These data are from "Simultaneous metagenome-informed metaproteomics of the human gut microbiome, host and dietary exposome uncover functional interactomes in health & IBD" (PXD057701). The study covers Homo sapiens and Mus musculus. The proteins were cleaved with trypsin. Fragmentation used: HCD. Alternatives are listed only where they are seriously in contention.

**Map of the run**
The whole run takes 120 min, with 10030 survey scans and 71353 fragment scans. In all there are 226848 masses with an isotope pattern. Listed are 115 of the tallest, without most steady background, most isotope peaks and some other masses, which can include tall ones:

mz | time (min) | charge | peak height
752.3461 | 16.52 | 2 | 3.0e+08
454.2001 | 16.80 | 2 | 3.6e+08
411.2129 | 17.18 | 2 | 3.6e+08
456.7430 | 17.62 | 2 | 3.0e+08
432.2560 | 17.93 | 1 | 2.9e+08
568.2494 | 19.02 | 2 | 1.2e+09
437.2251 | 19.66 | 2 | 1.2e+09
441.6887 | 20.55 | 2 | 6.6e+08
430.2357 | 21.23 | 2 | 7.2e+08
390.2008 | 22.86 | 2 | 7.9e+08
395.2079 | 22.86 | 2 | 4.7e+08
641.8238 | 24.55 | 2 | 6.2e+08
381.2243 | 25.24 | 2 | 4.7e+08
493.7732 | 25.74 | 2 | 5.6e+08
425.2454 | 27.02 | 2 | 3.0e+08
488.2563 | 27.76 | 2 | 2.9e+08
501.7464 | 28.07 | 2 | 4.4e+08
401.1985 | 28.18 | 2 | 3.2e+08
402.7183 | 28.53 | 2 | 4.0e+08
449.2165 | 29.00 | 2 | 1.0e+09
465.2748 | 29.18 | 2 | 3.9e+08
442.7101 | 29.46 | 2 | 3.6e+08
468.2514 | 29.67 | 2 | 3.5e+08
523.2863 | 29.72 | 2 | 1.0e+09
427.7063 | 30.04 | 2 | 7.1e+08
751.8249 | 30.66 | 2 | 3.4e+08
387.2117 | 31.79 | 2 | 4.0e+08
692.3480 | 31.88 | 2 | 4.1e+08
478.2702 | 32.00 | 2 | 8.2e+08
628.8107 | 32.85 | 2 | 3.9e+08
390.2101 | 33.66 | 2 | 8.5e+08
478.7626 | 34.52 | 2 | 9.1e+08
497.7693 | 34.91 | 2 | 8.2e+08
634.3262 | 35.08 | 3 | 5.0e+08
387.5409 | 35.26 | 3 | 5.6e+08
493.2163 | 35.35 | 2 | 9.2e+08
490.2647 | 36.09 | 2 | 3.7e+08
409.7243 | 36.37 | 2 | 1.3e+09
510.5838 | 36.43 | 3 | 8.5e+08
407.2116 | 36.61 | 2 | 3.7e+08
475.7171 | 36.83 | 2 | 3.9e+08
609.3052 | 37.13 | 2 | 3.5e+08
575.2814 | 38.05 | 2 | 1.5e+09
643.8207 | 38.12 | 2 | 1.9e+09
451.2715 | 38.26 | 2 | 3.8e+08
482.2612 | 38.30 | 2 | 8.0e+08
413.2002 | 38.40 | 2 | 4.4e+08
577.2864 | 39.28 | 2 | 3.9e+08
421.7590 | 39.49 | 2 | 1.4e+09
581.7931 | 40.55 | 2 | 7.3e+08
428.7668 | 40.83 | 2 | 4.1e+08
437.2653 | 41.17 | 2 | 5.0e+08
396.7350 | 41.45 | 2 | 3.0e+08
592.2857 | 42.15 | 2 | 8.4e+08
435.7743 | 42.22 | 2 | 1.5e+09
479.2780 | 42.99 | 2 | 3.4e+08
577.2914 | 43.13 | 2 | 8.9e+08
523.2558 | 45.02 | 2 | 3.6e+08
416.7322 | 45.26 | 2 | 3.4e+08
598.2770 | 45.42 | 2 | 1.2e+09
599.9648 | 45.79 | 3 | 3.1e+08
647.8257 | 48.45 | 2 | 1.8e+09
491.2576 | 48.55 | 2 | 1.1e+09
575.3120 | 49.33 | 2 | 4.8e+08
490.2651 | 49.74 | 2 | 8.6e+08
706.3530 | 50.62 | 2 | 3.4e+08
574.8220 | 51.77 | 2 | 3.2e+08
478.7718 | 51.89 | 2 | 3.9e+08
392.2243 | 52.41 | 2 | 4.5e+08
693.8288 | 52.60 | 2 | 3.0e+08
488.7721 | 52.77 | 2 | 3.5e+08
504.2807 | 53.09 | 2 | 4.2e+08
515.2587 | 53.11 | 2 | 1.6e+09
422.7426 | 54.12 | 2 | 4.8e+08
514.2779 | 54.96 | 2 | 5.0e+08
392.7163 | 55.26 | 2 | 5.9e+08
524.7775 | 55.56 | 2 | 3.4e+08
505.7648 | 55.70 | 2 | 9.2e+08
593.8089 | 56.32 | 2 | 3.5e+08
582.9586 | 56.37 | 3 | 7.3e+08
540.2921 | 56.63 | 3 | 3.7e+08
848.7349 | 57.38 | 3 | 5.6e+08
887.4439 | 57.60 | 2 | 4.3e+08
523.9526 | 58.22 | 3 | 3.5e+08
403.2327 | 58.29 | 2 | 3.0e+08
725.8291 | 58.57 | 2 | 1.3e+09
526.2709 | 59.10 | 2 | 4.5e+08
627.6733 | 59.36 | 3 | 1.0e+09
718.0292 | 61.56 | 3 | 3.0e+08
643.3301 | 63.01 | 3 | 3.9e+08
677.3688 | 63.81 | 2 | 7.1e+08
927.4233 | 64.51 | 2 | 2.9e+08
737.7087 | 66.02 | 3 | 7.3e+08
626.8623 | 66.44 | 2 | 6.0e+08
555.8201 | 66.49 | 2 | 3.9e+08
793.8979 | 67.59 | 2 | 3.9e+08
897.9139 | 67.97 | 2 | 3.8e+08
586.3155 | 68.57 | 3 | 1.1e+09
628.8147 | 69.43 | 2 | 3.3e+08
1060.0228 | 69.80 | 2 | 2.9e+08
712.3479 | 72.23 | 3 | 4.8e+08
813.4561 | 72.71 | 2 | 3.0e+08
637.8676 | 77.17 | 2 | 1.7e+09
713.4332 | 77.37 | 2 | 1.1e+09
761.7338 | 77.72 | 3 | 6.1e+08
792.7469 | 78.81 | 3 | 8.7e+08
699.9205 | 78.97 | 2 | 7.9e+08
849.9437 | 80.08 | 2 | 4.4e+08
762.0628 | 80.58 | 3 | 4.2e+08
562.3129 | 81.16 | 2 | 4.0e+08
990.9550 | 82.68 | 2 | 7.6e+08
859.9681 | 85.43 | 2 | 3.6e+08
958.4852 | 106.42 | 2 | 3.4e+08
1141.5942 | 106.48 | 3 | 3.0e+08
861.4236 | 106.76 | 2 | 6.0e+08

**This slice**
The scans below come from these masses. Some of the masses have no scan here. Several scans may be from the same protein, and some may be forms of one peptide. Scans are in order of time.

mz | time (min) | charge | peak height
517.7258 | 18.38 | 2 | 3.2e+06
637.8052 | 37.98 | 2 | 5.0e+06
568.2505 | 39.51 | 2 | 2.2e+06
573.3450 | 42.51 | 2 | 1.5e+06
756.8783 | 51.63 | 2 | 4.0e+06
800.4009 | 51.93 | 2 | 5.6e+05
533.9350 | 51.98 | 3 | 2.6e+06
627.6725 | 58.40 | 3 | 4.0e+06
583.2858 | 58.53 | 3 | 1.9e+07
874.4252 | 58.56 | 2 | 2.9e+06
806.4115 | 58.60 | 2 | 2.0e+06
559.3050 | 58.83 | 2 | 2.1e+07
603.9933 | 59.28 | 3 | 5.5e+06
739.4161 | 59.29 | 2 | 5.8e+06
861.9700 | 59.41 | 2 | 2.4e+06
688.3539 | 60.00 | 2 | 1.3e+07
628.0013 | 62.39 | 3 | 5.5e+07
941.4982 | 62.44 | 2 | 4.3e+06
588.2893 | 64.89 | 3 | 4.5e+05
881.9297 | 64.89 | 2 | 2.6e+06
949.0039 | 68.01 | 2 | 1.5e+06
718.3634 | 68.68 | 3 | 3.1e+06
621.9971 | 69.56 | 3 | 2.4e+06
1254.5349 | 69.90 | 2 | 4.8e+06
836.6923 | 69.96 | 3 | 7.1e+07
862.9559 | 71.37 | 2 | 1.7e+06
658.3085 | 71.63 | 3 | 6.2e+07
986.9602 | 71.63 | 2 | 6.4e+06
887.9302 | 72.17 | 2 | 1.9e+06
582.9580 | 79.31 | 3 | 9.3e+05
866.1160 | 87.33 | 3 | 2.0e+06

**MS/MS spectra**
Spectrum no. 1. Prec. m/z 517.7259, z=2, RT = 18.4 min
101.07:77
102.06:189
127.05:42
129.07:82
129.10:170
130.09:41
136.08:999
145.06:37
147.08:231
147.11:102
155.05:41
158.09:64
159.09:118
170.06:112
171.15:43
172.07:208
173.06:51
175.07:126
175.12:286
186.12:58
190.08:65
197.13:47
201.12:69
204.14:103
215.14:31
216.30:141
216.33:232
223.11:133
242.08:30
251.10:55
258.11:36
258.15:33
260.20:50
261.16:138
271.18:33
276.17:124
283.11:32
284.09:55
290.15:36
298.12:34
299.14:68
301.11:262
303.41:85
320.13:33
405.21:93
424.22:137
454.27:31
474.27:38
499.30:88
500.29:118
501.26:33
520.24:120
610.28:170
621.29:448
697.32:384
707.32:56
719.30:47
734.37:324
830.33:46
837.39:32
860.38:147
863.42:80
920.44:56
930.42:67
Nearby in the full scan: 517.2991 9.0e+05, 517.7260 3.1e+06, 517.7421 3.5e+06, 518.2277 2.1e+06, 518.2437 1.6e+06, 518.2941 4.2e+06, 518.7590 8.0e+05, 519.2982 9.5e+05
Peak assignments: {"y1": 147.11, "y2": 204.14, "y3": 261.16, "y4": 424.22, "y6": 610.28, "y7": 697.32, "y8": 860.38, "b2": 175.07, "y1-H2O": 129.10, "y1-NH3": 130.09, "y2-H2O": 186.12, "b3-H2O": 320.13, "a2": 147.08, "imm E": 102.06, "imm Y": 136.08}
Candidate: SSYSGEYGGK (almost certain, 99%)

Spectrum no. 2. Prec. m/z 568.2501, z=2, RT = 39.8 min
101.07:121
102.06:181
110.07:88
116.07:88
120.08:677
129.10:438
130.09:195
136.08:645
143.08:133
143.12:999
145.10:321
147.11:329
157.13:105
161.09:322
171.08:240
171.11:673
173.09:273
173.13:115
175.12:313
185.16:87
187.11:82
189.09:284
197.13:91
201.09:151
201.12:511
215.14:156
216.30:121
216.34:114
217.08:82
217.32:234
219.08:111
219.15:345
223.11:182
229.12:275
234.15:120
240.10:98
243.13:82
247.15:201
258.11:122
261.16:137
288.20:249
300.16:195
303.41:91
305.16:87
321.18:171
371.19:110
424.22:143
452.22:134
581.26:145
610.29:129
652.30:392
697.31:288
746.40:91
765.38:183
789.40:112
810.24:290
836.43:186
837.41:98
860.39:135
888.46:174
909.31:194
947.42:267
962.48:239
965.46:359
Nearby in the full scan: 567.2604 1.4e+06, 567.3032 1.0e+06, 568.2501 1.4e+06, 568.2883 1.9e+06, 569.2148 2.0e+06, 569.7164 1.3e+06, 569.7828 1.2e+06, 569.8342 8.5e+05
Relative to scan 1, this peptide measures about 101.05 Da heavier. The peaks in common include that scan's y1, y3, y4, y6, y7 and y8.
Peak assignments: {"y1": 147.11, "y3": 261.16, "y4": 424.22, "y6": 610.29, "y7": 697.31, "y8": 860.39, "y9": 947.42, "b2": 189.09, "y1-H2O": 129.10, "y1-NH3": 130.09, "y2-NH3": 187.11, "b2-H2O": 171.08, "b3-H2O": 258.11, "a2": 161.09, "imm E": 102.06, "imm Y": 136.08}
Candidate: TSSYSGEYGGK (almost certain, 99%)

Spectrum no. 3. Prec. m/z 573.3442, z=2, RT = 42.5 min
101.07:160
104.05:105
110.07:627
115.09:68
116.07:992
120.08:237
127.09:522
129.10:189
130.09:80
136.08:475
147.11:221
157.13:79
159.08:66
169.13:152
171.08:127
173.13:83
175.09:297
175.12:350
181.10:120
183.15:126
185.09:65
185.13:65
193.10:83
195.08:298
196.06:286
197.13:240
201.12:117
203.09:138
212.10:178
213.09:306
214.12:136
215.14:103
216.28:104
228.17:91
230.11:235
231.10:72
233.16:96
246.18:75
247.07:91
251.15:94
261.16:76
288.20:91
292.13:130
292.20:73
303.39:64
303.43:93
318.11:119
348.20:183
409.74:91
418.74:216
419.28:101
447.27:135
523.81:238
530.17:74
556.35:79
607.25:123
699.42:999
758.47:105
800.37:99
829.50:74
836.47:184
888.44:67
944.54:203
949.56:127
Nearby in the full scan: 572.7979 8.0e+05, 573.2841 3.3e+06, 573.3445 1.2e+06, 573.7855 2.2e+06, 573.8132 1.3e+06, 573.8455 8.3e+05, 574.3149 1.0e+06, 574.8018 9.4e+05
Peak assignments: {"y1": 175.12, "y2": 288.20, "y6": 699.42, "y7": 836.47, "y7^2": 418.74, "y8": 949.56, "y9^2": 523.81, "b2": 197.13, "b4": 447.27, "y7-H2O^2": 409.74, "b3-H2O": 292.20, "a2": 169.13, "a4": 419.28, "internal-PLH": 348.20, "imm H": 110.07}
Candidate: VPLHPNTVLR (almost certain, 99%)

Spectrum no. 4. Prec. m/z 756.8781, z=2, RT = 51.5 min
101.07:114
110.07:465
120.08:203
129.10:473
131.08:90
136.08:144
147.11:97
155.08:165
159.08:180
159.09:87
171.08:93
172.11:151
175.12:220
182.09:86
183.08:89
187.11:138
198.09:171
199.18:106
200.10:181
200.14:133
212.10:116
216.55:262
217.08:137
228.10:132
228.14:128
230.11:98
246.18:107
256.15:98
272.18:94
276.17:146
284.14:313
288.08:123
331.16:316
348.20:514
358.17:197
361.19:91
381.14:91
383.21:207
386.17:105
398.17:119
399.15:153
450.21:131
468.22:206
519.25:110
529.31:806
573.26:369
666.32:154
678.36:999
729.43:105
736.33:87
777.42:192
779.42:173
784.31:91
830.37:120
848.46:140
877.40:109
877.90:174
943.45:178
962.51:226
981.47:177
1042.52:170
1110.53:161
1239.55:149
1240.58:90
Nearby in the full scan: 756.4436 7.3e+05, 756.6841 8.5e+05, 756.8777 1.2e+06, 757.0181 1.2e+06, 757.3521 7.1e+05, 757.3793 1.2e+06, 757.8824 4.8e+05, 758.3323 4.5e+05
Peak assignments: {"y3": 331.16, "y4": 468.22, "y6": 678.36, "y7": 777.42, "y8": 848.46, "y9": 962.51, "b2": 159.08, "b8": 736.33, "y2-NH3": 217.08, "y4-H2O": 450.21, "b3-H2O": 198.09, "b5-H2O": 386.17, "a2": 131.08, "internal-PLH": 348.20, "imm H": 110.07, "imm F": 120.08}
Candidate: ASGTSFNAVPLHPNT (almost certain, 99%)

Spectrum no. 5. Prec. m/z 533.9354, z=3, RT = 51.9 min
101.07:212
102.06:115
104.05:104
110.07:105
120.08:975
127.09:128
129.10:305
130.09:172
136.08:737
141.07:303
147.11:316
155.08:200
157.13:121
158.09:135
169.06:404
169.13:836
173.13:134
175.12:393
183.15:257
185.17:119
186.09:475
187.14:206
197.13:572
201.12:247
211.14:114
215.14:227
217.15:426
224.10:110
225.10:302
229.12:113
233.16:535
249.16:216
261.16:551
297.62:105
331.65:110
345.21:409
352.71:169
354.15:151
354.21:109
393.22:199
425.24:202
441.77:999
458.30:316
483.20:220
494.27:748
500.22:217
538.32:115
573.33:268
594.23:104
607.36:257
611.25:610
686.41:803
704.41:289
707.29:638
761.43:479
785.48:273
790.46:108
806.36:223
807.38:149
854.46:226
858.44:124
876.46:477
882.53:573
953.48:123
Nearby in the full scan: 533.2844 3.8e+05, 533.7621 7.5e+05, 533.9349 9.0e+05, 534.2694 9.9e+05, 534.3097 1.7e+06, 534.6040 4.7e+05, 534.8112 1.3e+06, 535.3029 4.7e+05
Peak assignments: {"y1": 175.12, "y3": 393.22, "y4": 494.27, "y5": 607.36, "y6": 704.41, "y6^2": 352.71, "y7": 761.43, "y8": 876.46, "b2": 225.10, "b5": 483.20, "b6": 611.25, "y1-NH3": 158.09, "y8-H2O": 858.44, "b6-NH3": 594.23, "b6-NH3^2": 297.62, "imm Q": 101.07, "imm H": 110.07, "imm F": 120.08}
Candidate: SHSGNQLDGPITAFR (almost certain, 99%)

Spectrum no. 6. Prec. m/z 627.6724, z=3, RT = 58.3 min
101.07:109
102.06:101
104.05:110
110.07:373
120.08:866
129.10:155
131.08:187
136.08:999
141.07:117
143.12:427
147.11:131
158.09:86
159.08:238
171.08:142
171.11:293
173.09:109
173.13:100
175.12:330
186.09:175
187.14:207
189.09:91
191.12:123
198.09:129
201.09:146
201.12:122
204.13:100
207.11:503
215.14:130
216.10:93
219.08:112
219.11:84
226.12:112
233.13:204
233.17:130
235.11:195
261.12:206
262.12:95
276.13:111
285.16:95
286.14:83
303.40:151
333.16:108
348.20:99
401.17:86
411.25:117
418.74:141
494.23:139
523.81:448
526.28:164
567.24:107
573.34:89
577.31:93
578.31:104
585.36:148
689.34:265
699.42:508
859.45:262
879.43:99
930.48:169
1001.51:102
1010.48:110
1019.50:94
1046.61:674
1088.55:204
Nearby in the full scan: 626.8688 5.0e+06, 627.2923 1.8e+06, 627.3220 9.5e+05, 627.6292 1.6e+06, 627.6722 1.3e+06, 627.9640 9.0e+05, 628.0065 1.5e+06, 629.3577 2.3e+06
Against scan 4, this peptide measures about 368.25 Da heavier. Recurring here: scan 4's b2. Moved by the same mass: scan 4's y3 to 699.42 (y6 here), y6 to 1046.61 (y9 here).
Peak assignments: {"y1": 175.12, "y6": 699.42, "y7^2": 418.74, "y9": 1046.61, "y9^2": 523.81, "y10^2": 573.34, "b2": 159.08, "b3": 216.10, "y1-NH3": 158.09, "b2-H2O": 141.07, "b3-H2O": 198.09, "a2": 131.08, "internal-NAV": 285.16, "internal-FNA": 333.16, "internal-PLH": 348.20, "imm H": 110.07, "imm F": 120.08}
Candidate: ASGTSFNAVPLHPNTVLR (highly likely, 90%)

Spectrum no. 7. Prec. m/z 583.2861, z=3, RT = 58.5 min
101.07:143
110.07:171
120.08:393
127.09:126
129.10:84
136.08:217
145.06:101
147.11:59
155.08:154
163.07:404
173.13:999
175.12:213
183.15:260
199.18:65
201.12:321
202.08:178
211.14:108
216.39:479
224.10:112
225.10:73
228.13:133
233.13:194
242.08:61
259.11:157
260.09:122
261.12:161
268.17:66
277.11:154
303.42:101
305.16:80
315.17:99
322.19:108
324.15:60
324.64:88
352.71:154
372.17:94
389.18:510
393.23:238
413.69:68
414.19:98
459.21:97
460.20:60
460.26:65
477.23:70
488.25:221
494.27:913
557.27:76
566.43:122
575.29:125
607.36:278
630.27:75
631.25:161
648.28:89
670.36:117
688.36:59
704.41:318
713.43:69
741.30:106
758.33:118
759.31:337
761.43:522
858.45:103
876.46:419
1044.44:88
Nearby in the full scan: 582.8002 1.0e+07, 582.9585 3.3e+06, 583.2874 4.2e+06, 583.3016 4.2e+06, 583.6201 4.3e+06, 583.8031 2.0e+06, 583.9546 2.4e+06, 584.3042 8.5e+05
Relative to scan 5, the neutral mass is about 148.05 Da heavier. Recurring here: scan 5's y1, y3, y4, y5, y6, y6^2, y7 and y8. Shifted by that mass: scan 5's b5 to 631.25 (b6 here), b6 to 759.31 (b7 here).
Peak assignments: {"y1": 175.12, "y2": 322.19, "y3": 393.23, "y4": 494.27, "y5": 607.36, "y6": 704.41, "y6^2": 352.71, "y7": 761.43, "y8": 876.46, "b3": 372.17, "b6": 631.25, "b7": 759.31, "b10": 1044.44, "y2-NH3": 305.16, "y8-H2O": 858.45, "b7-H2O": 741.30, "internal-SGN(+0.98)-H2O": 242.08, "internal-SGN(+0.98)": 260.09, "internal-GPI": 268.17, "imm Q": 101.07, "imm H": 110.07, "imm F": 120.08}
Candidate: FSHSGN(+0.98)QLDGPITAFR (highly likely, 90%); FSHSGNQ(+0.98)LDGPITAFR (less likely, 5%)
Too few site-determining ions to place the modification firmly.

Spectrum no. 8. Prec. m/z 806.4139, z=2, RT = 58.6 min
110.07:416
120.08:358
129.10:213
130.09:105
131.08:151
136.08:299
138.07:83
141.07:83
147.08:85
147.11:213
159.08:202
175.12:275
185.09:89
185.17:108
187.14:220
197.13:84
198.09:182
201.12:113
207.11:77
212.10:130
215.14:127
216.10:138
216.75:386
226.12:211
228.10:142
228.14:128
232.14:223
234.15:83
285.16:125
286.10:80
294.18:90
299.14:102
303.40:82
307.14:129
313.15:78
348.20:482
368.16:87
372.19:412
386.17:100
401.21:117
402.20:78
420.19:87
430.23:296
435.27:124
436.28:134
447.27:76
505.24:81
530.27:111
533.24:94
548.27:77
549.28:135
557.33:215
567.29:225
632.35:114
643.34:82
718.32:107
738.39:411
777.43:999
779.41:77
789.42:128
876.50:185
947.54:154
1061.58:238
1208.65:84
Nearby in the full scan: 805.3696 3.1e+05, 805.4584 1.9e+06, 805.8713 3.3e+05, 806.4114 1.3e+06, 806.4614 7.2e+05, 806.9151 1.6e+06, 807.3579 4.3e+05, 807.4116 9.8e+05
Relative to scan 4, this peptide measures about 99.07 Da heavier. Recurring here: that scan's b2. Moved by the same mass: that scan's y3 to 430.23 (y4 here), y4 to 567.29 (y5 here), y6 to 777.43 (y7 here), y7 to 876.50 (y8 here), y8 to 947.54 (y9 here).
Peak assignments: {"y4": 430.23, "y5": 567.29, "y7": 777.43, "y8": 876.50, "y9": 947.54, "y10": 1061.58, "y11": 1208.65, "b2": 159.08, "b3": 216.10, "y2-H2O": 201.12, "y5-H2O": 549.28, "b2-H2O": 141.07, "b3-H2O": 198.09, "b4-H2O": 299.14, "b5-H2O": 386.17, "b6-H2O": 533.24, "b8-H2O": 718.32, "a2": 131.08, "internal-NAV": 285.16, "internal-PNT": 313.15, "internal-PLH": 348.20, "internal-SFNA": 420.19, "internal-VPLH": 447.27, "imm H": 110.07, "imm F": 120.08}
Candidate: ASGTSFNAVPLHPNTV (almost certain, 99%)

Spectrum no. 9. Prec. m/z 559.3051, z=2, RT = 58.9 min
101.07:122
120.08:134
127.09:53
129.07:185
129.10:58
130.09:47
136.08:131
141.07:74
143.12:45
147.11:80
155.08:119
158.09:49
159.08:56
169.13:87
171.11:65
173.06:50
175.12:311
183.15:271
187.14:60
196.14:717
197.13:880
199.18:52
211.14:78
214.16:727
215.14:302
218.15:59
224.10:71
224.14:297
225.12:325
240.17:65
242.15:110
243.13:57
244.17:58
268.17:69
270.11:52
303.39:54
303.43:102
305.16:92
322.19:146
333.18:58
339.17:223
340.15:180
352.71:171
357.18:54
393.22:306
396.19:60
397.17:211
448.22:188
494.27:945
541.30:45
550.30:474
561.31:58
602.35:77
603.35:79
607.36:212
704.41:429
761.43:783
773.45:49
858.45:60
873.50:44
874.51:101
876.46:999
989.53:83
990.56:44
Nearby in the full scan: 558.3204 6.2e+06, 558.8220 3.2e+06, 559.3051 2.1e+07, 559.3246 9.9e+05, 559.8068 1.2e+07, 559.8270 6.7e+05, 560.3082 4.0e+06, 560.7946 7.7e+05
Against scan 5, this peptide measures about 482.19 Da lighter. Shared peaks include that scan's y1, y3, y4, y5, y6, y6^2, y7 and y8.
Peak assignments: {"y1": 175.12, "y2": 322.19, "y3": 393.22, "y4": 494.27, "y5": 607.36, "y6": 704.41, "y6^2": 352.71, "y7": 761.43, "y8": 876.46, "y9": 989.53, "b2": 242.15, "b3": 357.18, "y1-NH3": 158.09, "y2-NH3": 305.16, "y8-H2O": 858.45, "b2-H2O": 224.14, "b2-NH3": 225.12, "b3-H2O": 339.17, "b3-NH3": 340.15, "b4-H2O": 396.19, "b4-NH3": 397.17, "a1": 101.07, "a2": 214.16, "parent-H2O^2": 550.30, "internal-GP-CO": 127.09, "internal-GP": 155.08, "internal-DG": 173.06, "internal-PI-CO": 183.15, "internal-IT-CO": 187.14, "internal-IT-H2O": 197.13, "internal-PI": 211.14, "internal-IT": 215.14, "internal-GPI": 268.17, "internal-DGP": 270.11, "imm F": 120.08}
Candidate: QLDGPITAFR (almost certain, 99%)

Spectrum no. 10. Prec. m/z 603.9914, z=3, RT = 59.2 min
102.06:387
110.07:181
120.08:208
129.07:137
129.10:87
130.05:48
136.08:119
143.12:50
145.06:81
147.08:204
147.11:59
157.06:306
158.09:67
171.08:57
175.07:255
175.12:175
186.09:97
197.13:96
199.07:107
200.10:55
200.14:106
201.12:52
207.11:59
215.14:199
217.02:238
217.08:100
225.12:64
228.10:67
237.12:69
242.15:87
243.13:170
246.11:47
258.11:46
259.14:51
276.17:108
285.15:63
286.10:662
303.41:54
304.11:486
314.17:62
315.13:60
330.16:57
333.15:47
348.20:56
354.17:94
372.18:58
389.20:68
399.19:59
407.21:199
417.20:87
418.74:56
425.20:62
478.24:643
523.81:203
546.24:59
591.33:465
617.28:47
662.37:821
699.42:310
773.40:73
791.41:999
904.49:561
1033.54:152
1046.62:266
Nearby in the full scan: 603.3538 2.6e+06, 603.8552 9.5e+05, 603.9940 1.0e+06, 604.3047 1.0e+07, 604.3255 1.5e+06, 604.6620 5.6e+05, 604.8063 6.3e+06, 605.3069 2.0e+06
Relative to scan 6, this peptide measures about 71.04 Da lighter. Recurring here: that scan's y1, y6, y7^2, y9 and y9^2. Moved by the same mass: scan 6's b3 to 145.06 (b2 here).
Peak assignments: {"y1": 175.12, "y6": 699.42, "y7^2": 418.74, "y9": 1046.62, "y9^2": 523.81, "b2": 145.06, "b3": 246.11, "y1-NH3": 158.09, "b3-H2O": 228.10, "b4-H2O": 315.13, "imm H": 110.07, "imm F": 120.08}
Candidate: SGTSFNAVPLHPNTVLR (more likely than not, 80%)

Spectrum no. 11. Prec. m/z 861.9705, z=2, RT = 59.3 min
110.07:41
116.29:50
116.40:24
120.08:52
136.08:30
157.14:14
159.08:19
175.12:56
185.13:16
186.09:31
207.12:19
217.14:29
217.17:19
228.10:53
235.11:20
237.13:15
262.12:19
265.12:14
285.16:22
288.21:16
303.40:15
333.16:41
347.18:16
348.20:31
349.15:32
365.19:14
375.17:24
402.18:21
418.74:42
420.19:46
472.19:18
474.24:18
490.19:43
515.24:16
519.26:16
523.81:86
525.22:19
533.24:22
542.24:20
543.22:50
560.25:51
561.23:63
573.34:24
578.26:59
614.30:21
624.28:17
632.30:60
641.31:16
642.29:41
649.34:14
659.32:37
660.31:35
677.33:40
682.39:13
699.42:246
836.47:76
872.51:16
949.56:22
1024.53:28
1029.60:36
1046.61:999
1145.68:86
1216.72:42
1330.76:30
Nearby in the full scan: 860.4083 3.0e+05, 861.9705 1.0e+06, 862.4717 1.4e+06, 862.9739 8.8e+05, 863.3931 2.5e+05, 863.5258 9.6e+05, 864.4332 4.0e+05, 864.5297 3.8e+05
Against scan 6, this peptide measures about 158.07 Da lighter. Recurring here: scan 6's y1, y6, y9, y9^2 and y10^2.
Peak assignments: {"y1": 175.12, "y2": 288.21, "y6": 699.42, "y7": 836.47, "y8": 949.56, "y9": 1046.61, "y9^2": 523.81, "y10": 1145.68, "y10^2": 573.34, "y11": 1216.72, "y12": 1330.76, "b2": 159.08, "b6": 578.26, "b7": 677.33, "b10": 1024.53, "y6-NH3": 682.39, "y9-NH3": 1029.60, "b3-H2O": 228.10, "b4-H2O": 375.17, "b5-NH3": 490.19, "b6-H2O": 560.25, "b6-NH3": 561.23, "b7-H2O": 659.32, "b7-NH3": 660.31, "a7": 649.34, "internal-NA": 186.09, "internal-NAV": 285.16, "internal-FNA": 333.16, "internal-PLH": 348.20, "internal-SFN": 349.15, "internal-SFNA": 420.19, "imm H": 110.07, "imm F": 120.08}
Candidate: GTSFNAVPLHPNTVLR (almost certain, 99%)

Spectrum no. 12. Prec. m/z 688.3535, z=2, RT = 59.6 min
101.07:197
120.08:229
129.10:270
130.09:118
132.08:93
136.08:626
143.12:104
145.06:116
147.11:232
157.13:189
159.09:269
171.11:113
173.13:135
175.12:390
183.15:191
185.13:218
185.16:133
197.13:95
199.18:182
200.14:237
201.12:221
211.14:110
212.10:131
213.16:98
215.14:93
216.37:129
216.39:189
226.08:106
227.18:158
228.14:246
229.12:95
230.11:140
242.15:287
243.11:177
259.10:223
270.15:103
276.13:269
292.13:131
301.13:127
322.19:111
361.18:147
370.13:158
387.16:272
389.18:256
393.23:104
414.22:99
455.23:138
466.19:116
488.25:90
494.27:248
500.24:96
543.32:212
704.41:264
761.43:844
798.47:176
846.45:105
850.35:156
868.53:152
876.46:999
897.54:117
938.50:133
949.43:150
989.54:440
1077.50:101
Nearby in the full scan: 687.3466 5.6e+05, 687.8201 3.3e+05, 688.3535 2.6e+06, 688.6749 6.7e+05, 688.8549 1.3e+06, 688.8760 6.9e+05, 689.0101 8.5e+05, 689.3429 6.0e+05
Relative to scan 5, this peptide measures about 224.09 Da lighter. Shared peaks include that scan's y1, y3, y4, y6, y7 and y8. Shifted by that mass: that scan's b5 to 259.10 (b3 here), b6 to 387.16 (b4 here).
Peak assignments: {"y1": 175.12, "y2": 322.19, "y3": 393.23, "y4": 494.27, "y6": 704.41, "y7": 761.43, "y8": 876.46, "y9": 989.54, "b2": 145.06, "b3": 259.10, "b4": 387.16, "b5": 500.24, "b4-NH3": 370.13, "imm Q": 101.07, "imm F": 120.08}
Candidate: SGNQLDGPITAFR (almost certain, 99%)

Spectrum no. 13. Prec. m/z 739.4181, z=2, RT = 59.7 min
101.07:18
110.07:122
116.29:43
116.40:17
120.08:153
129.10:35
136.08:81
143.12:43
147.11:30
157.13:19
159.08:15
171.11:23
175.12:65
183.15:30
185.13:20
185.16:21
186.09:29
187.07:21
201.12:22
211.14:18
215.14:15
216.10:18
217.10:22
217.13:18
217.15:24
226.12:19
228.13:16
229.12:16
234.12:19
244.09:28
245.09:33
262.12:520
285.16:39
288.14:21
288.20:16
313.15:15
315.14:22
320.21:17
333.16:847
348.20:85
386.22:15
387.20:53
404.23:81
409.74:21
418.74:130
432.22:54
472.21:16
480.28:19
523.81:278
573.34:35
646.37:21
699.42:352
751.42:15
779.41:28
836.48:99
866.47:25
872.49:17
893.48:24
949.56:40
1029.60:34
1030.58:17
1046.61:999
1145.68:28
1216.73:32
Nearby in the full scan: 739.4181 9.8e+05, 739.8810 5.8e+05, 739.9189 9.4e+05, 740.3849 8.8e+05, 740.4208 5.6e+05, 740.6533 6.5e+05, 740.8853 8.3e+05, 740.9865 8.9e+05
Against scan 11, the neutral mass is about 245.10 Da lighter. Shared peaks include scan 11's y6, y7, y8, y9, y9^2, y10, y10^2 and y11. Shifted by that mass: that scan's b6 to 333.16 (b3 here), b7 to 432.22 (b4 here), b10 to 779.41 (b7 here).
Peak assignments: {"y1": 175.12, "y2": 288.20, "y6": 699.42, "y7": 836.48, "y7^2": 418.74, "y8": 949.56, "y9": 1046.61, "y9^2": 523.81, "y10": 1145.68, "y10^2": 573.34, "y11": 1216.73, "b2": 262.12, "b3": 333.16, "b4": 432.22, "b7": 779.41, "y7-H2O^2": 409.74, "b2-NH3": 245.09, "b3-H2O": 315.14, "a2": 234.12, "a4": 404.23, "a7": 751.42, "internal-AV-CO": 143.12, "internal-AV": 171.11, "internal-PL-CO": 183.15, "internal-NA": 186.09, "internal-TV": 201.12, "internal-PL": 211.14, "internal-NT": 216.10, "internal-NAV": 285.16, "internal-PNT": 313.15, "internal-PLH": 348.20, "imm H": 110.07, "imm F": 120.08}
Candidate: FNAVPLHPNTVLR (almost certain, 99%)

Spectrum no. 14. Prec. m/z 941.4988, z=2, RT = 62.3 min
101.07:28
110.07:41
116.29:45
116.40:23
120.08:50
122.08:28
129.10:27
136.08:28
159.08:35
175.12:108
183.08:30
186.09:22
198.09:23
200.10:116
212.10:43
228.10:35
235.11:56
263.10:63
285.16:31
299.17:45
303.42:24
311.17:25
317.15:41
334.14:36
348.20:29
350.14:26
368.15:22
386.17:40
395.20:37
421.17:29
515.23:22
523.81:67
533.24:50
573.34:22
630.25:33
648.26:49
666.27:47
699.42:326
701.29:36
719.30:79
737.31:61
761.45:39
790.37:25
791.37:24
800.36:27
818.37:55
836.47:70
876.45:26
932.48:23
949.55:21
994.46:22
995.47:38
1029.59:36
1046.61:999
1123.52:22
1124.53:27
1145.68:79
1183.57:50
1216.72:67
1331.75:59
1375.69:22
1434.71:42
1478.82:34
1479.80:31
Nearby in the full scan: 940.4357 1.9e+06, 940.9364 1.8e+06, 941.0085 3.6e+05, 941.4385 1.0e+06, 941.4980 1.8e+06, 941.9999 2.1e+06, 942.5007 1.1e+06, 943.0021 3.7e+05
Relative to scan 6, this peptide measures about 0.99 Da heavier. Recurring here: scan 6's b2, y1, y6, y9, y9^2 and y10^2.
Peak assignments: {"y1": 175.12, "y6": 699.42, "y7": 836.47, "y8": 949.55, "y9": 1046.61, "y9^2": 523.81, "y10": 1145.68, "y10^2": 573.34, "y11": 1216.72, "y12": 1331.75, "y13": 1478.82, "b2": 159.08, "b4": 317.15, "b7": 666.27, "b8": 737.31, "b12": 1183.57, "y9-NH3": 1029.59, "b3-H2O": 198.09, "b5-H2O": 386.17, "b6-H2O": 533.24, "b7-H2O": 648.26, "b8-H2O": 719.30, "b9-H2O": 818.37, "internal-PN": 212.10, "internal-SF": 235.11, "internal-FN(+0.98)": 263.10, "internal-FN(+0.98)A": 334.14, "internal-PLH": 348.20, "internal-SFN(+0.98)": 350.14, "internal-SFN(+0.98)A": 421.17, "imm H": 110.07, "imm F": 120.08}
Candidate: ASGTSFN(+0.98)AVPLHPNTVLR (almost certain, 99%)

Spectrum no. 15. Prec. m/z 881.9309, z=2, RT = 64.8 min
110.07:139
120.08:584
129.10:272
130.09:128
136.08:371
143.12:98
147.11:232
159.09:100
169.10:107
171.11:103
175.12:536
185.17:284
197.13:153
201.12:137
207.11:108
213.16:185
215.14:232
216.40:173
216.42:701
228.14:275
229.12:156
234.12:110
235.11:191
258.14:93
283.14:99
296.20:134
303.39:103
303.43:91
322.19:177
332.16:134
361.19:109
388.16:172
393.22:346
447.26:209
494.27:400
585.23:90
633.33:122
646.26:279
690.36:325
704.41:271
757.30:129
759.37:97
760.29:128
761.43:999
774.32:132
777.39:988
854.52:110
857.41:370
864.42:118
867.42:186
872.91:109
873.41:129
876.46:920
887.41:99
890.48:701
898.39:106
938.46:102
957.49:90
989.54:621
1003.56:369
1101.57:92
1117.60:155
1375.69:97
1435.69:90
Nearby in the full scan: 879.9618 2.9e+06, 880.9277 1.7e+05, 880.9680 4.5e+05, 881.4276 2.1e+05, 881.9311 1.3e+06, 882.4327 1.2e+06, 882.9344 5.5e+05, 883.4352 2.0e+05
Relative to scan 7, this peptide measures about 15.01 Da heavier. The peaks in common include that scan's y1, y2, y3, y4, y6, y7 and y8. Moved by the same mass: that scan's b6 to 646.26, b7 to 774.32.
Peak assignments: {"y1": 175.12, "y2": 322.19, "y3": 393.22, "y4": 494.27, "y6": 704.41, "y7": 761.43, "y8": 876.46, "y9": 989.54, "y10": 1117.60, "y13": 1375.69, "b2": 235.11, "b3": 388.16, "b6": 646.26, "b7": 774.32, "b8": 887.41, "b7-NH3": 757.30, "a2": 207.11, "parent-H2O^2": 872.91, "parent-NH3^2": 873.41, "internal-IT-H2O": 197.13, "internal-LD-CO": 201.12, "internal-IT": 215.14, "internal-LD": 229.12, "imm H": 110.07, "imm F": 120.08}
Candidate: FSH(+15.99)SGNQLDGPITAFR (highly likely, 90%)

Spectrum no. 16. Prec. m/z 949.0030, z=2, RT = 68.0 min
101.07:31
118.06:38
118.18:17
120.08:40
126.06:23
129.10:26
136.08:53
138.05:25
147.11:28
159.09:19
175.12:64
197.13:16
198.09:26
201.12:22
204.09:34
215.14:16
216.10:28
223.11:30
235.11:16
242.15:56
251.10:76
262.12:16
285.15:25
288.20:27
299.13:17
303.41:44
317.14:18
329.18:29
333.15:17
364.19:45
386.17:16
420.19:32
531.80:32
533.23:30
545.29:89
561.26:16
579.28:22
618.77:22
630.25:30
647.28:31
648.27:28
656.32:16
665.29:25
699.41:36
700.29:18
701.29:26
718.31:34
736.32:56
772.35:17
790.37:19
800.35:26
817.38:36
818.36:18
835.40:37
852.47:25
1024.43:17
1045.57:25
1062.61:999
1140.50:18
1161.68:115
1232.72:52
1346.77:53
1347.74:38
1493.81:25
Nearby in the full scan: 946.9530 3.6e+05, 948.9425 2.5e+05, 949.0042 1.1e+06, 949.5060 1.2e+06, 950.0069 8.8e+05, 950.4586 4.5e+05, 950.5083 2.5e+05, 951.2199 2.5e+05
Against scan 6, the neutral mass is about 16.00 Da heavier. Shared peaks include scan 6's b3, y1 and y6. Moved by the same mass, divided by the ion's charge: that scan's y9 to 1062.61, y9^2 to 531.80.
Peak assignments: {"y1": 175.12, "y2": 288.20, "y6": 699.41, "y7": 852.47, "y9": 1062.61, "y9^2": 531.80, "y10": 1161.68, "y11": 1232.72, "y12": 1346.77, "y13": 1493.81, "b3": 216.10, "b4": 317.14, "b7": 665.29, "b8": 736.32, "b9": 835.40, "y9-NH3": 1045.57, "b3-H2O": 198.09, "b4-H2O": 299.13, "b5-H2O": 386.17, "b6-H2O": 533.23, "b7-H2O": 647.28, "b7-NH3": 648.27, "b8-H2O": 718.31, "b9-H2O": 817.38, "b9-NH3": 818.36, "internal-VP": 197.13, "internal-TV": 201.12, "internal-SF": 235.11, "internal-FN": 262.12, "internal-NAV": 285.15, "internal-FNA": 333.15, "internal-SFNA": 420.19, "imm F": 120.08}
Candidate: ASGTSFNAVPLH(+15.99)PNTVLR (highly likely, 85%)

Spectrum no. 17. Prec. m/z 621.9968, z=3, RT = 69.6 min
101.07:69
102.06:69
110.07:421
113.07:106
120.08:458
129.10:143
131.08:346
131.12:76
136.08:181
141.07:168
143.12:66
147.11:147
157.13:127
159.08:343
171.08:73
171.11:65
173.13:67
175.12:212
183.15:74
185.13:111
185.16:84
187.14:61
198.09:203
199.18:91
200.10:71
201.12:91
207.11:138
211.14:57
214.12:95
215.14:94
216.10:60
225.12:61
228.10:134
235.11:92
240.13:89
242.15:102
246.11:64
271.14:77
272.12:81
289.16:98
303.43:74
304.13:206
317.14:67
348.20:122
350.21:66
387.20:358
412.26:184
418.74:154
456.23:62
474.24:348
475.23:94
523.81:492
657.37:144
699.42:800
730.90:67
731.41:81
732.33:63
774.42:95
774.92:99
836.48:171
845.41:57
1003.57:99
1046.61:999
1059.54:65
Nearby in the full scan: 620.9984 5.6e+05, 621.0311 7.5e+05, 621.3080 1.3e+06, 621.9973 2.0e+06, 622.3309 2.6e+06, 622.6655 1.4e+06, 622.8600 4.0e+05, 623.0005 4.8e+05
Relative to scan 6, the neutral mass is about 17.03 Da lighter. Recurring here: scan 6's b2, b3, y1, y6, y7^2, y9 and y9^2.
Peak assignments: {"y1": 175.12, "y6": 699.42, "y6^2": 350.21, "y7": 836.48, "y7^2": 418.74, "y9": 1046.61, "y9^2": 523.81, "y12^2": 657.37, "y13^2": 730.90, "y14^2": 774.42, "b2": 159.08, "b3": 216.10, "b4": 317.14, "b2-H2O": 141.07, "b3-H2O": 198.09, "a2": 131.08, "internal-AV-CO": 143.12, "internal-AV": 171.11, "internal-TV-CO": 173.13, "internal-PL-CO": 183.15, "internal-TV": 201.12, "internal-SF-CO": 207.11, "internal-PL": 211.14, "internal-SGT-H2O": 228.10, "internal-SF": 235.11, "internal-SGT": 246.11, "internal-PLH": 348.20, "imm H": 110.07, "imm F": 120.08, "y13^2 isotope": 731.41, "y14^2 isotope": 774.92}
Candidate: ASGTSFN(-17.03)AVPLHPNTVLR (more likely than not, 70%)

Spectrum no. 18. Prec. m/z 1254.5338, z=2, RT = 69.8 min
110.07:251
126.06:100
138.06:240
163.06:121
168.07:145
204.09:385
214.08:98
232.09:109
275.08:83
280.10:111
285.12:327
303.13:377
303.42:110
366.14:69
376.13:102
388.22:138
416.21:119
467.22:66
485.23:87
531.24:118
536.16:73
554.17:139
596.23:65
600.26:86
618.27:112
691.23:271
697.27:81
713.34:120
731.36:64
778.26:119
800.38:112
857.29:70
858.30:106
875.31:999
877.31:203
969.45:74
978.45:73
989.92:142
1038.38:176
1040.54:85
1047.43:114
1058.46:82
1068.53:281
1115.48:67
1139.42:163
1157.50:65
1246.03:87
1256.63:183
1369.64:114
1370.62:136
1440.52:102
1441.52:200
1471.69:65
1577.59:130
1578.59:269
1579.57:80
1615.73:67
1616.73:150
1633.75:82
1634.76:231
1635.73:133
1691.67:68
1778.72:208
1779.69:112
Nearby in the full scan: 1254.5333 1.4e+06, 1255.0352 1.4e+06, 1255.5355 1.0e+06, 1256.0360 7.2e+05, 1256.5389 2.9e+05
Peak assignments: {"y2": 280.10, "y4": 554.17, "y5": 691.23, "y6": 778.26, "y7": 875.31, "y8": 1038.38, "y9": 1139.42, "y12": 1577.59, "b3": 232.09, "b4": 303.13, "b5": 416.21, "b6": 531.24, "b7": 618.27, "b8": 731.36, "b11": 1068.53, "b13": 1369.64, "b15": 1633.75, "y3-H2O": 376.13, "y4-H2O": 536.16, "b3-H2O": 214.08, "b4-H2O": 285.12, "b7-H2O": 600.26, "b8-H2O": 713.34, "b9-H2O": 800.38, "b15-H2O": 1615.73, "a5": 388.22, "a11": 1040.54, "parent-NH3^2": 1246.03, "internal-C(+57.02)N": 275.08, "internal-PSHC(+57.02)N": 596.23, "internal-PSHC(+57.02)NT": 697.27, "imm H": 110.07}
Candidate: SGSAIDSISLHWDTYPSHC(+57.02)NTC(+57.02) (almost certain, 99%)

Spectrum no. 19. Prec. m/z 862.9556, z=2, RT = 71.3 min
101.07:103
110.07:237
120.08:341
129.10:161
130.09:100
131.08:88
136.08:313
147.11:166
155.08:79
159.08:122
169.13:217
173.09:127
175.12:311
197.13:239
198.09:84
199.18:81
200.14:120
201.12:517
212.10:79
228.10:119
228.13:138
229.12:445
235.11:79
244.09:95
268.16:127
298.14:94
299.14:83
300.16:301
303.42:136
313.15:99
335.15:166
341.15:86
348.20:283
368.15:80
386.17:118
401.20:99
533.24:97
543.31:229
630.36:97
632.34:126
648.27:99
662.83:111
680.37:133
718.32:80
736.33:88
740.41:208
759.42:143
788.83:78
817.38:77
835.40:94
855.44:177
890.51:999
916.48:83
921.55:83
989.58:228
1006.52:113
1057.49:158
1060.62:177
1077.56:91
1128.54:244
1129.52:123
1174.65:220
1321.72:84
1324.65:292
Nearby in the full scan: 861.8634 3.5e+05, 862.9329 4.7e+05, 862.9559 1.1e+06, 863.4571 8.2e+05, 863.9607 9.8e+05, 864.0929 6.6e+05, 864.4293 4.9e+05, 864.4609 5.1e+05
Relative to scan 8, the neutral mass is about 113.08 Da heavier. Shared peaks include that scan's b2. Moved by the same mass: that scan's y4 to 543.31 (y5 here), y5 to 680.37 (y6 here), y7 to 890.51 (y8 here), y8 to 989.58 (y9 here), y9 to 1060.62 (y10 here).
Peak assignments: {"y5": 543.31, "y6": 680.37, "y8": 890.51, "y9": 989.58, "y10": 1060.62, "y11": 1174.65, "y12": 1321.72, "b2": 159.08, "b8": 736.33, "b9": 835.40, "b3-H2O": 198.09, "b4-H2O": 299.14, "b5-H2O": 386.17, "b6-H2O": 533.24, "b7-NH3": 648.27, "b8-H2O": 718.32, "b9-H2O": 817.38, "a2": 131.08, "internal-AVP": 268.16, "internal-PNT": 313.15, "internal-PLH": 348.20, "imm H": 110.07, "imm F": 120.08}
Candidate: ASGTSFNAVPLHPNTVL (almost certain, 99%)

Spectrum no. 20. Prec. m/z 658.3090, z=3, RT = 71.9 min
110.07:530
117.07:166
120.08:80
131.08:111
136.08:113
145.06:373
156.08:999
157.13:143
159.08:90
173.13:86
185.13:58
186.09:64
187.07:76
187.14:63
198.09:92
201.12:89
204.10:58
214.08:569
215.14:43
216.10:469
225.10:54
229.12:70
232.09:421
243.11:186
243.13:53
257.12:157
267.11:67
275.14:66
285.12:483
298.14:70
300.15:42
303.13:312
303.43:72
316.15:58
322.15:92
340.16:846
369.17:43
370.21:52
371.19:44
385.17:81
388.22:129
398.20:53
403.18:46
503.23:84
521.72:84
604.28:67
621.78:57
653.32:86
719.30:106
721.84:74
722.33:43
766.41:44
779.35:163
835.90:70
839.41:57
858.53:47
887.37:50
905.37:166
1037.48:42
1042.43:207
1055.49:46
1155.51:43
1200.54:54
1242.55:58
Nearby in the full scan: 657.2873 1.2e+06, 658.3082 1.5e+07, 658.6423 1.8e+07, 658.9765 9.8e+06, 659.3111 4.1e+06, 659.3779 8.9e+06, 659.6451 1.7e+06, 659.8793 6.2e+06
Relative to scan 18, the neutral mass is about 535.15 Da lighter. The peaks in common include scan 18's b3 and b4. Shifted by that mass: scan 18's y5 to 156.08 (y1 here), y6 to 243.11 (y2 here), y7 to 340.16 (y3 here), y8 to 503.23 (y4 here), y9 to 604.28 (y5 here).
Peak assignments: {"y1": 156.08, "y2": 243.11, "y3": 340.16, "y4": 503.23, "y5": 604.28, "y6": 719.30, "y7": 905.37, "y8": 1042.43, "y8^2": 521.72, "y9": 1155.51, "y10": 1242.55, "y10^2": 621.78, "y12^2": 721.84, "y13^2": 779.35, "y14^2": 835.90, "b2": 145.06, "b3": 232.09, "b4": 303.13, "y2-H2O": 225.10, "y3-H2O": 322.15, "y7-H2O": 887.37, "b3-H2O": 214.08, "b4-H2O": 285.12, "b5-H2O": 398.20, "a2": 117.07, "a3": 204.10, "a4": 275.14, "internal-SA-CO": 131.08, "internal-AI-CO": 157.13, "internal-SA": 159.08, "internal-SI-CO": 173.13, "internal-AI": 185.13, "internal-GSA-H2O": 198.09, "internal-SI": 201.12, "internal-GSA": 216.10, "internal-ID": 229.12, "internal-IDS-H2O": 298.14, "internal-AID": 300.15, "internal-IDS": 316.15, "internal-DSIS": 403.18, "imm H": 110.07, "imm Y": 136.08}
Candidate: SGSAIDSISLHWDTYPSH (almost certain, 99%)

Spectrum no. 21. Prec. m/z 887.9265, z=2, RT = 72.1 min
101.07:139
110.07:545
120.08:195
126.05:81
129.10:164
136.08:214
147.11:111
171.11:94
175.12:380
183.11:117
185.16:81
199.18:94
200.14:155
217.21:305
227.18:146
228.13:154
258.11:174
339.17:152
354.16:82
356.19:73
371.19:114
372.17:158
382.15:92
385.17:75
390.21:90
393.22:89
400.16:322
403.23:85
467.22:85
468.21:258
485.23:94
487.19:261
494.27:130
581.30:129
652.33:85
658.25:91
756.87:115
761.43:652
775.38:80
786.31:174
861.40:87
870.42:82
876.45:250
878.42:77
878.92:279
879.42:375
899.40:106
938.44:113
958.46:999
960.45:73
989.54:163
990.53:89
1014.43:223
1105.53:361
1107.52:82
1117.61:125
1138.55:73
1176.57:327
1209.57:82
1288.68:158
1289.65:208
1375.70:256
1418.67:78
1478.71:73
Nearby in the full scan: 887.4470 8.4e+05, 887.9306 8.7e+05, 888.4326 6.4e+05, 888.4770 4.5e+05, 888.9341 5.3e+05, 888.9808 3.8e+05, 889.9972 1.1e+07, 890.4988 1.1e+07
Against scan 15, this peptide measures about 11.99 Da heavier. Recurring here: scan 15's y1, y3, y4, y7, y8, y9, y10 and y13. Shifted by that mass: that scan's b3 to 400.16, b6 to 658.25, b7 to 786.31, b8 to 899.40.
Peak assignments: {"y1": 175.12, "y3": 393.22, "y4": 494.27, "y7": 761.43, "y8": 876.45, "y9": 989.54, "y10": 1117.61, "y12": 1288.68, "y13": 1375.70, "y14^2": 756.87, "b3": 400.16, "b4": 487.19, "b6": 658.25, "b7": 786.31, "b8": 899.40, "b9": 1014.43, "b3-H2O": 382.15, "a3": 372.17, "parent-H2O^2": 878.92, "parent-NH3^2": 879.42, "internal-NQL": 356.19, "imm Q": 101.07, "imm H": 110.07, "imm F": 120.08}
Candidate: FS(+27.99)HSGNQLDGPITAFR (about even, 60%); (+27.99)-FSHSGNQLDGPITAFR (less likely, 25%)
Too few site-determining ions to place the modification firmly.

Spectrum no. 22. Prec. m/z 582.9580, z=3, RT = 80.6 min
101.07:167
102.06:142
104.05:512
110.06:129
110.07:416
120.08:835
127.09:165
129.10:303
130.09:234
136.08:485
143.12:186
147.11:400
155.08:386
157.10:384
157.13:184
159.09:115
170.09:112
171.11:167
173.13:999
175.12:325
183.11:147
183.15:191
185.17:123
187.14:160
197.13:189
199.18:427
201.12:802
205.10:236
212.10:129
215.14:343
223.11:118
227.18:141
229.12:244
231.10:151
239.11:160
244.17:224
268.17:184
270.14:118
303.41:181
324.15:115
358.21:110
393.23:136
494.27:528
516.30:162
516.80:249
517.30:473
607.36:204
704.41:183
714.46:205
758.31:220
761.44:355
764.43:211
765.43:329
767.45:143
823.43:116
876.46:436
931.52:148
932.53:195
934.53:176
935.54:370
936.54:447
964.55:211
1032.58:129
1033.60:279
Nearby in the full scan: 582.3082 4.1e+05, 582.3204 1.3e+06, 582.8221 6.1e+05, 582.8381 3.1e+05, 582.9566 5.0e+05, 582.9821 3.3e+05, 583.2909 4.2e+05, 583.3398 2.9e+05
Against scan 7, this peptide measures about 0.98 Da lighter. Recurring here: that scan's y1, y3, y4, y5, y6, y7 and y8. Moved by the same mass: that scan's b7 to 758.31.
Peak assignments: {"y1": 175.12, "y3": 393.23, "y4": 494.27, "y5": 607.36, "y6": 704.41, "y7": 761.44, "y8": 876.46, "b7": 758.31, "internal-GPI": 268.17, "imm Q": 101.07, "imm H": 110.07, "imm F": 120.08}
Candidate: FSHSGNQLDGPITAFR (almost certain, 99%)

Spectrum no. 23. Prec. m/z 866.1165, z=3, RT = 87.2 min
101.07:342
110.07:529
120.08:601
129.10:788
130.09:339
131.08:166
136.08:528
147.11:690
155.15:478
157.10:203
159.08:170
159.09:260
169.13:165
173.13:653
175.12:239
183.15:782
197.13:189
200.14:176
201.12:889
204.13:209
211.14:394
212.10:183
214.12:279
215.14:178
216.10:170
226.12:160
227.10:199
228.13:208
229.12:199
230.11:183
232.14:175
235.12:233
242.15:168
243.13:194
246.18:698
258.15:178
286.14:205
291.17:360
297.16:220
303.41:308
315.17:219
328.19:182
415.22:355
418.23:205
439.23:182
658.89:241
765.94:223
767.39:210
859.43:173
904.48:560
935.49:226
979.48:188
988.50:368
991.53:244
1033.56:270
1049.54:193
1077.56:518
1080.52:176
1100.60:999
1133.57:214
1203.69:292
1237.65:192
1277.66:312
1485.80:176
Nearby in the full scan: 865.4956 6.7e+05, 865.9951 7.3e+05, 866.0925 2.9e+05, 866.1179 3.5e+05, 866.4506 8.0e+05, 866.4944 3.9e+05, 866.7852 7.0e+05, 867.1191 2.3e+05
Peak assignments: {"y1": 147.11, "y2": 204.13, "y3": 291.17, "y11": 1100.60, "y12": 1237.65, "y18^2": 991.53, "y20^2": 1077.56, "b2": 157.10, "b3": 214.12, "b4": 315.17, "y1-NH3": 130.09, "b4-H2O": 297.16, "a2": 129.10, "internal-GGT": 216.10, "internal-GDL": 286.14, "imm Q": 101.07, "imm H": 110.07, "imm F": 120.08}
Candidate: VGGTQGDLEEIFLHPGESVIQVSGK (highly likely, 90%)

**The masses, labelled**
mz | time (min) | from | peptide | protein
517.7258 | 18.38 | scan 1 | SSYSGEYGGK | Zg16
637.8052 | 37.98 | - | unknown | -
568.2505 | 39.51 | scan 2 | TSSYSGEYGGK | Zg16
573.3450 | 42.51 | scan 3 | VPLHPNTVLR | Zg16
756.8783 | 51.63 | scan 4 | ASGTSFNAVPLHPNT | Zg16
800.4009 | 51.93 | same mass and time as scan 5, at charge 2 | SHSGNQLDGPITAFR | Zg16
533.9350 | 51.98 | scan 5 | SHSGNQLDGPITAFR | Zg16
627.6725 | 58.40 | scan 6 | ASGTSFNAVPLHPNTVLR | Zg16
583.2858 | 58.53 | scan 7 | FSHSGN(+0.98)QLDGPITAFR (site uncertain) | Zg16
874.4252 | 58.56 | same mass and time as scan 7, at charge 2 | FSHSGN(+0.98)QLDGPITAFR (site uncertain) | Zg16
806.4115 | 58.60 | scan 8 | ASGTSFNAVPLHPNTV | Zg16
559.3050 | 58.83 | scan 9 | QLDGPITAFR | Zg16
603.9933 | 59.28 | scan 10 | SGTSFNAVPLHPNTVLR (uncertain) | Zg16, if the peptide is right
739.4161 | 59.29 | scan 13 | FNAVPLHPNTVLR | Zg16
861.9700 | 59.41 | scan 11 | GTSFNAVPLHPNTVLR | Zg16
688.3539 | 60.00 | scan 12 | SGNQLDGPITAFR | Zg16
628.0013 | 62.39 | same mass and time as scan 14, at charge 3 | ASGTSFN(+0.98)AVPLHPNTVLR | Zg16
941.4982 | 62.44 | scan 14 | ASGTSFN(+0.98)AVPLHPNTVLR | Zg16
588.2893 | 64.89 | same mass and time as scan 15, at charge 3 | FSH(+15.99)SGNQLDGPITAFR | Zg16
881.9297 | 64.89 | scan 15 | FSH(+15.99)SGNQLDGPITAFR | Zg16
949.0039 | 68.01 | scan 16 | ASGTSFNAVPLH(+15.99)PNTVLR | Zg16
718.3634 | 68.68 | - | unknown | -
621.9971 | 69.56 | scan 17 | ASGTSFN(-17.03)AVPLHPNTVLR (uncertain) | Zg16, if the peptide is right
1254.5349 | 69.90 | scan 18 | SGSAIDSISLHWDTYPSHC(+57.02)NTC(+57.02) | Zg16
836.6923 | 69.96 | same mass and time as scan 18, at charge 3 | SGSAIDSISLHWDTYPSHC(+57.02)NTC(+57.02) | Zg16
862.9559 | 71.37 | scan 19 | ASGTSFNAVPLHPNTVL | Zg16
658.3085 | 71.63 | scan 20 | SGSAIDSISLHWDTYPSH | Zg16
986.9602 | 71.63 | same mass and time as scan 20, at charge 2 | SGSAIDSISLHWDTYPSH | Zg16
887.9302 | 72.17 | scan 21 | FS(+27.99)HSGNQLDGPITAFR (site uncertain) | Zg16
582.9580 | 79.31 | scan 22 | FSHSGNQLDGPITAFR | Zg16
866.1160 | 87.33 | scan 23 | VGGTQGDLEEIFLHPGESVIQVSGK | Zg16

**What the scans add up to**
- Scans 1, 2, 3, 4, 5, 6, 7, 8, 9, 11, 12, 13, 14, 15, 16, 18, 19, 20, 21, 22 and 23: 16 peptides of Zymogen granule membrane protein 16 (Zg16, Q8K0C5, Mus musculus). These scans cover residues 23-33, 38-53, 76-100, 123-140 and 146-167 of its 167 residues. Scans 10 and 17 may belong here too.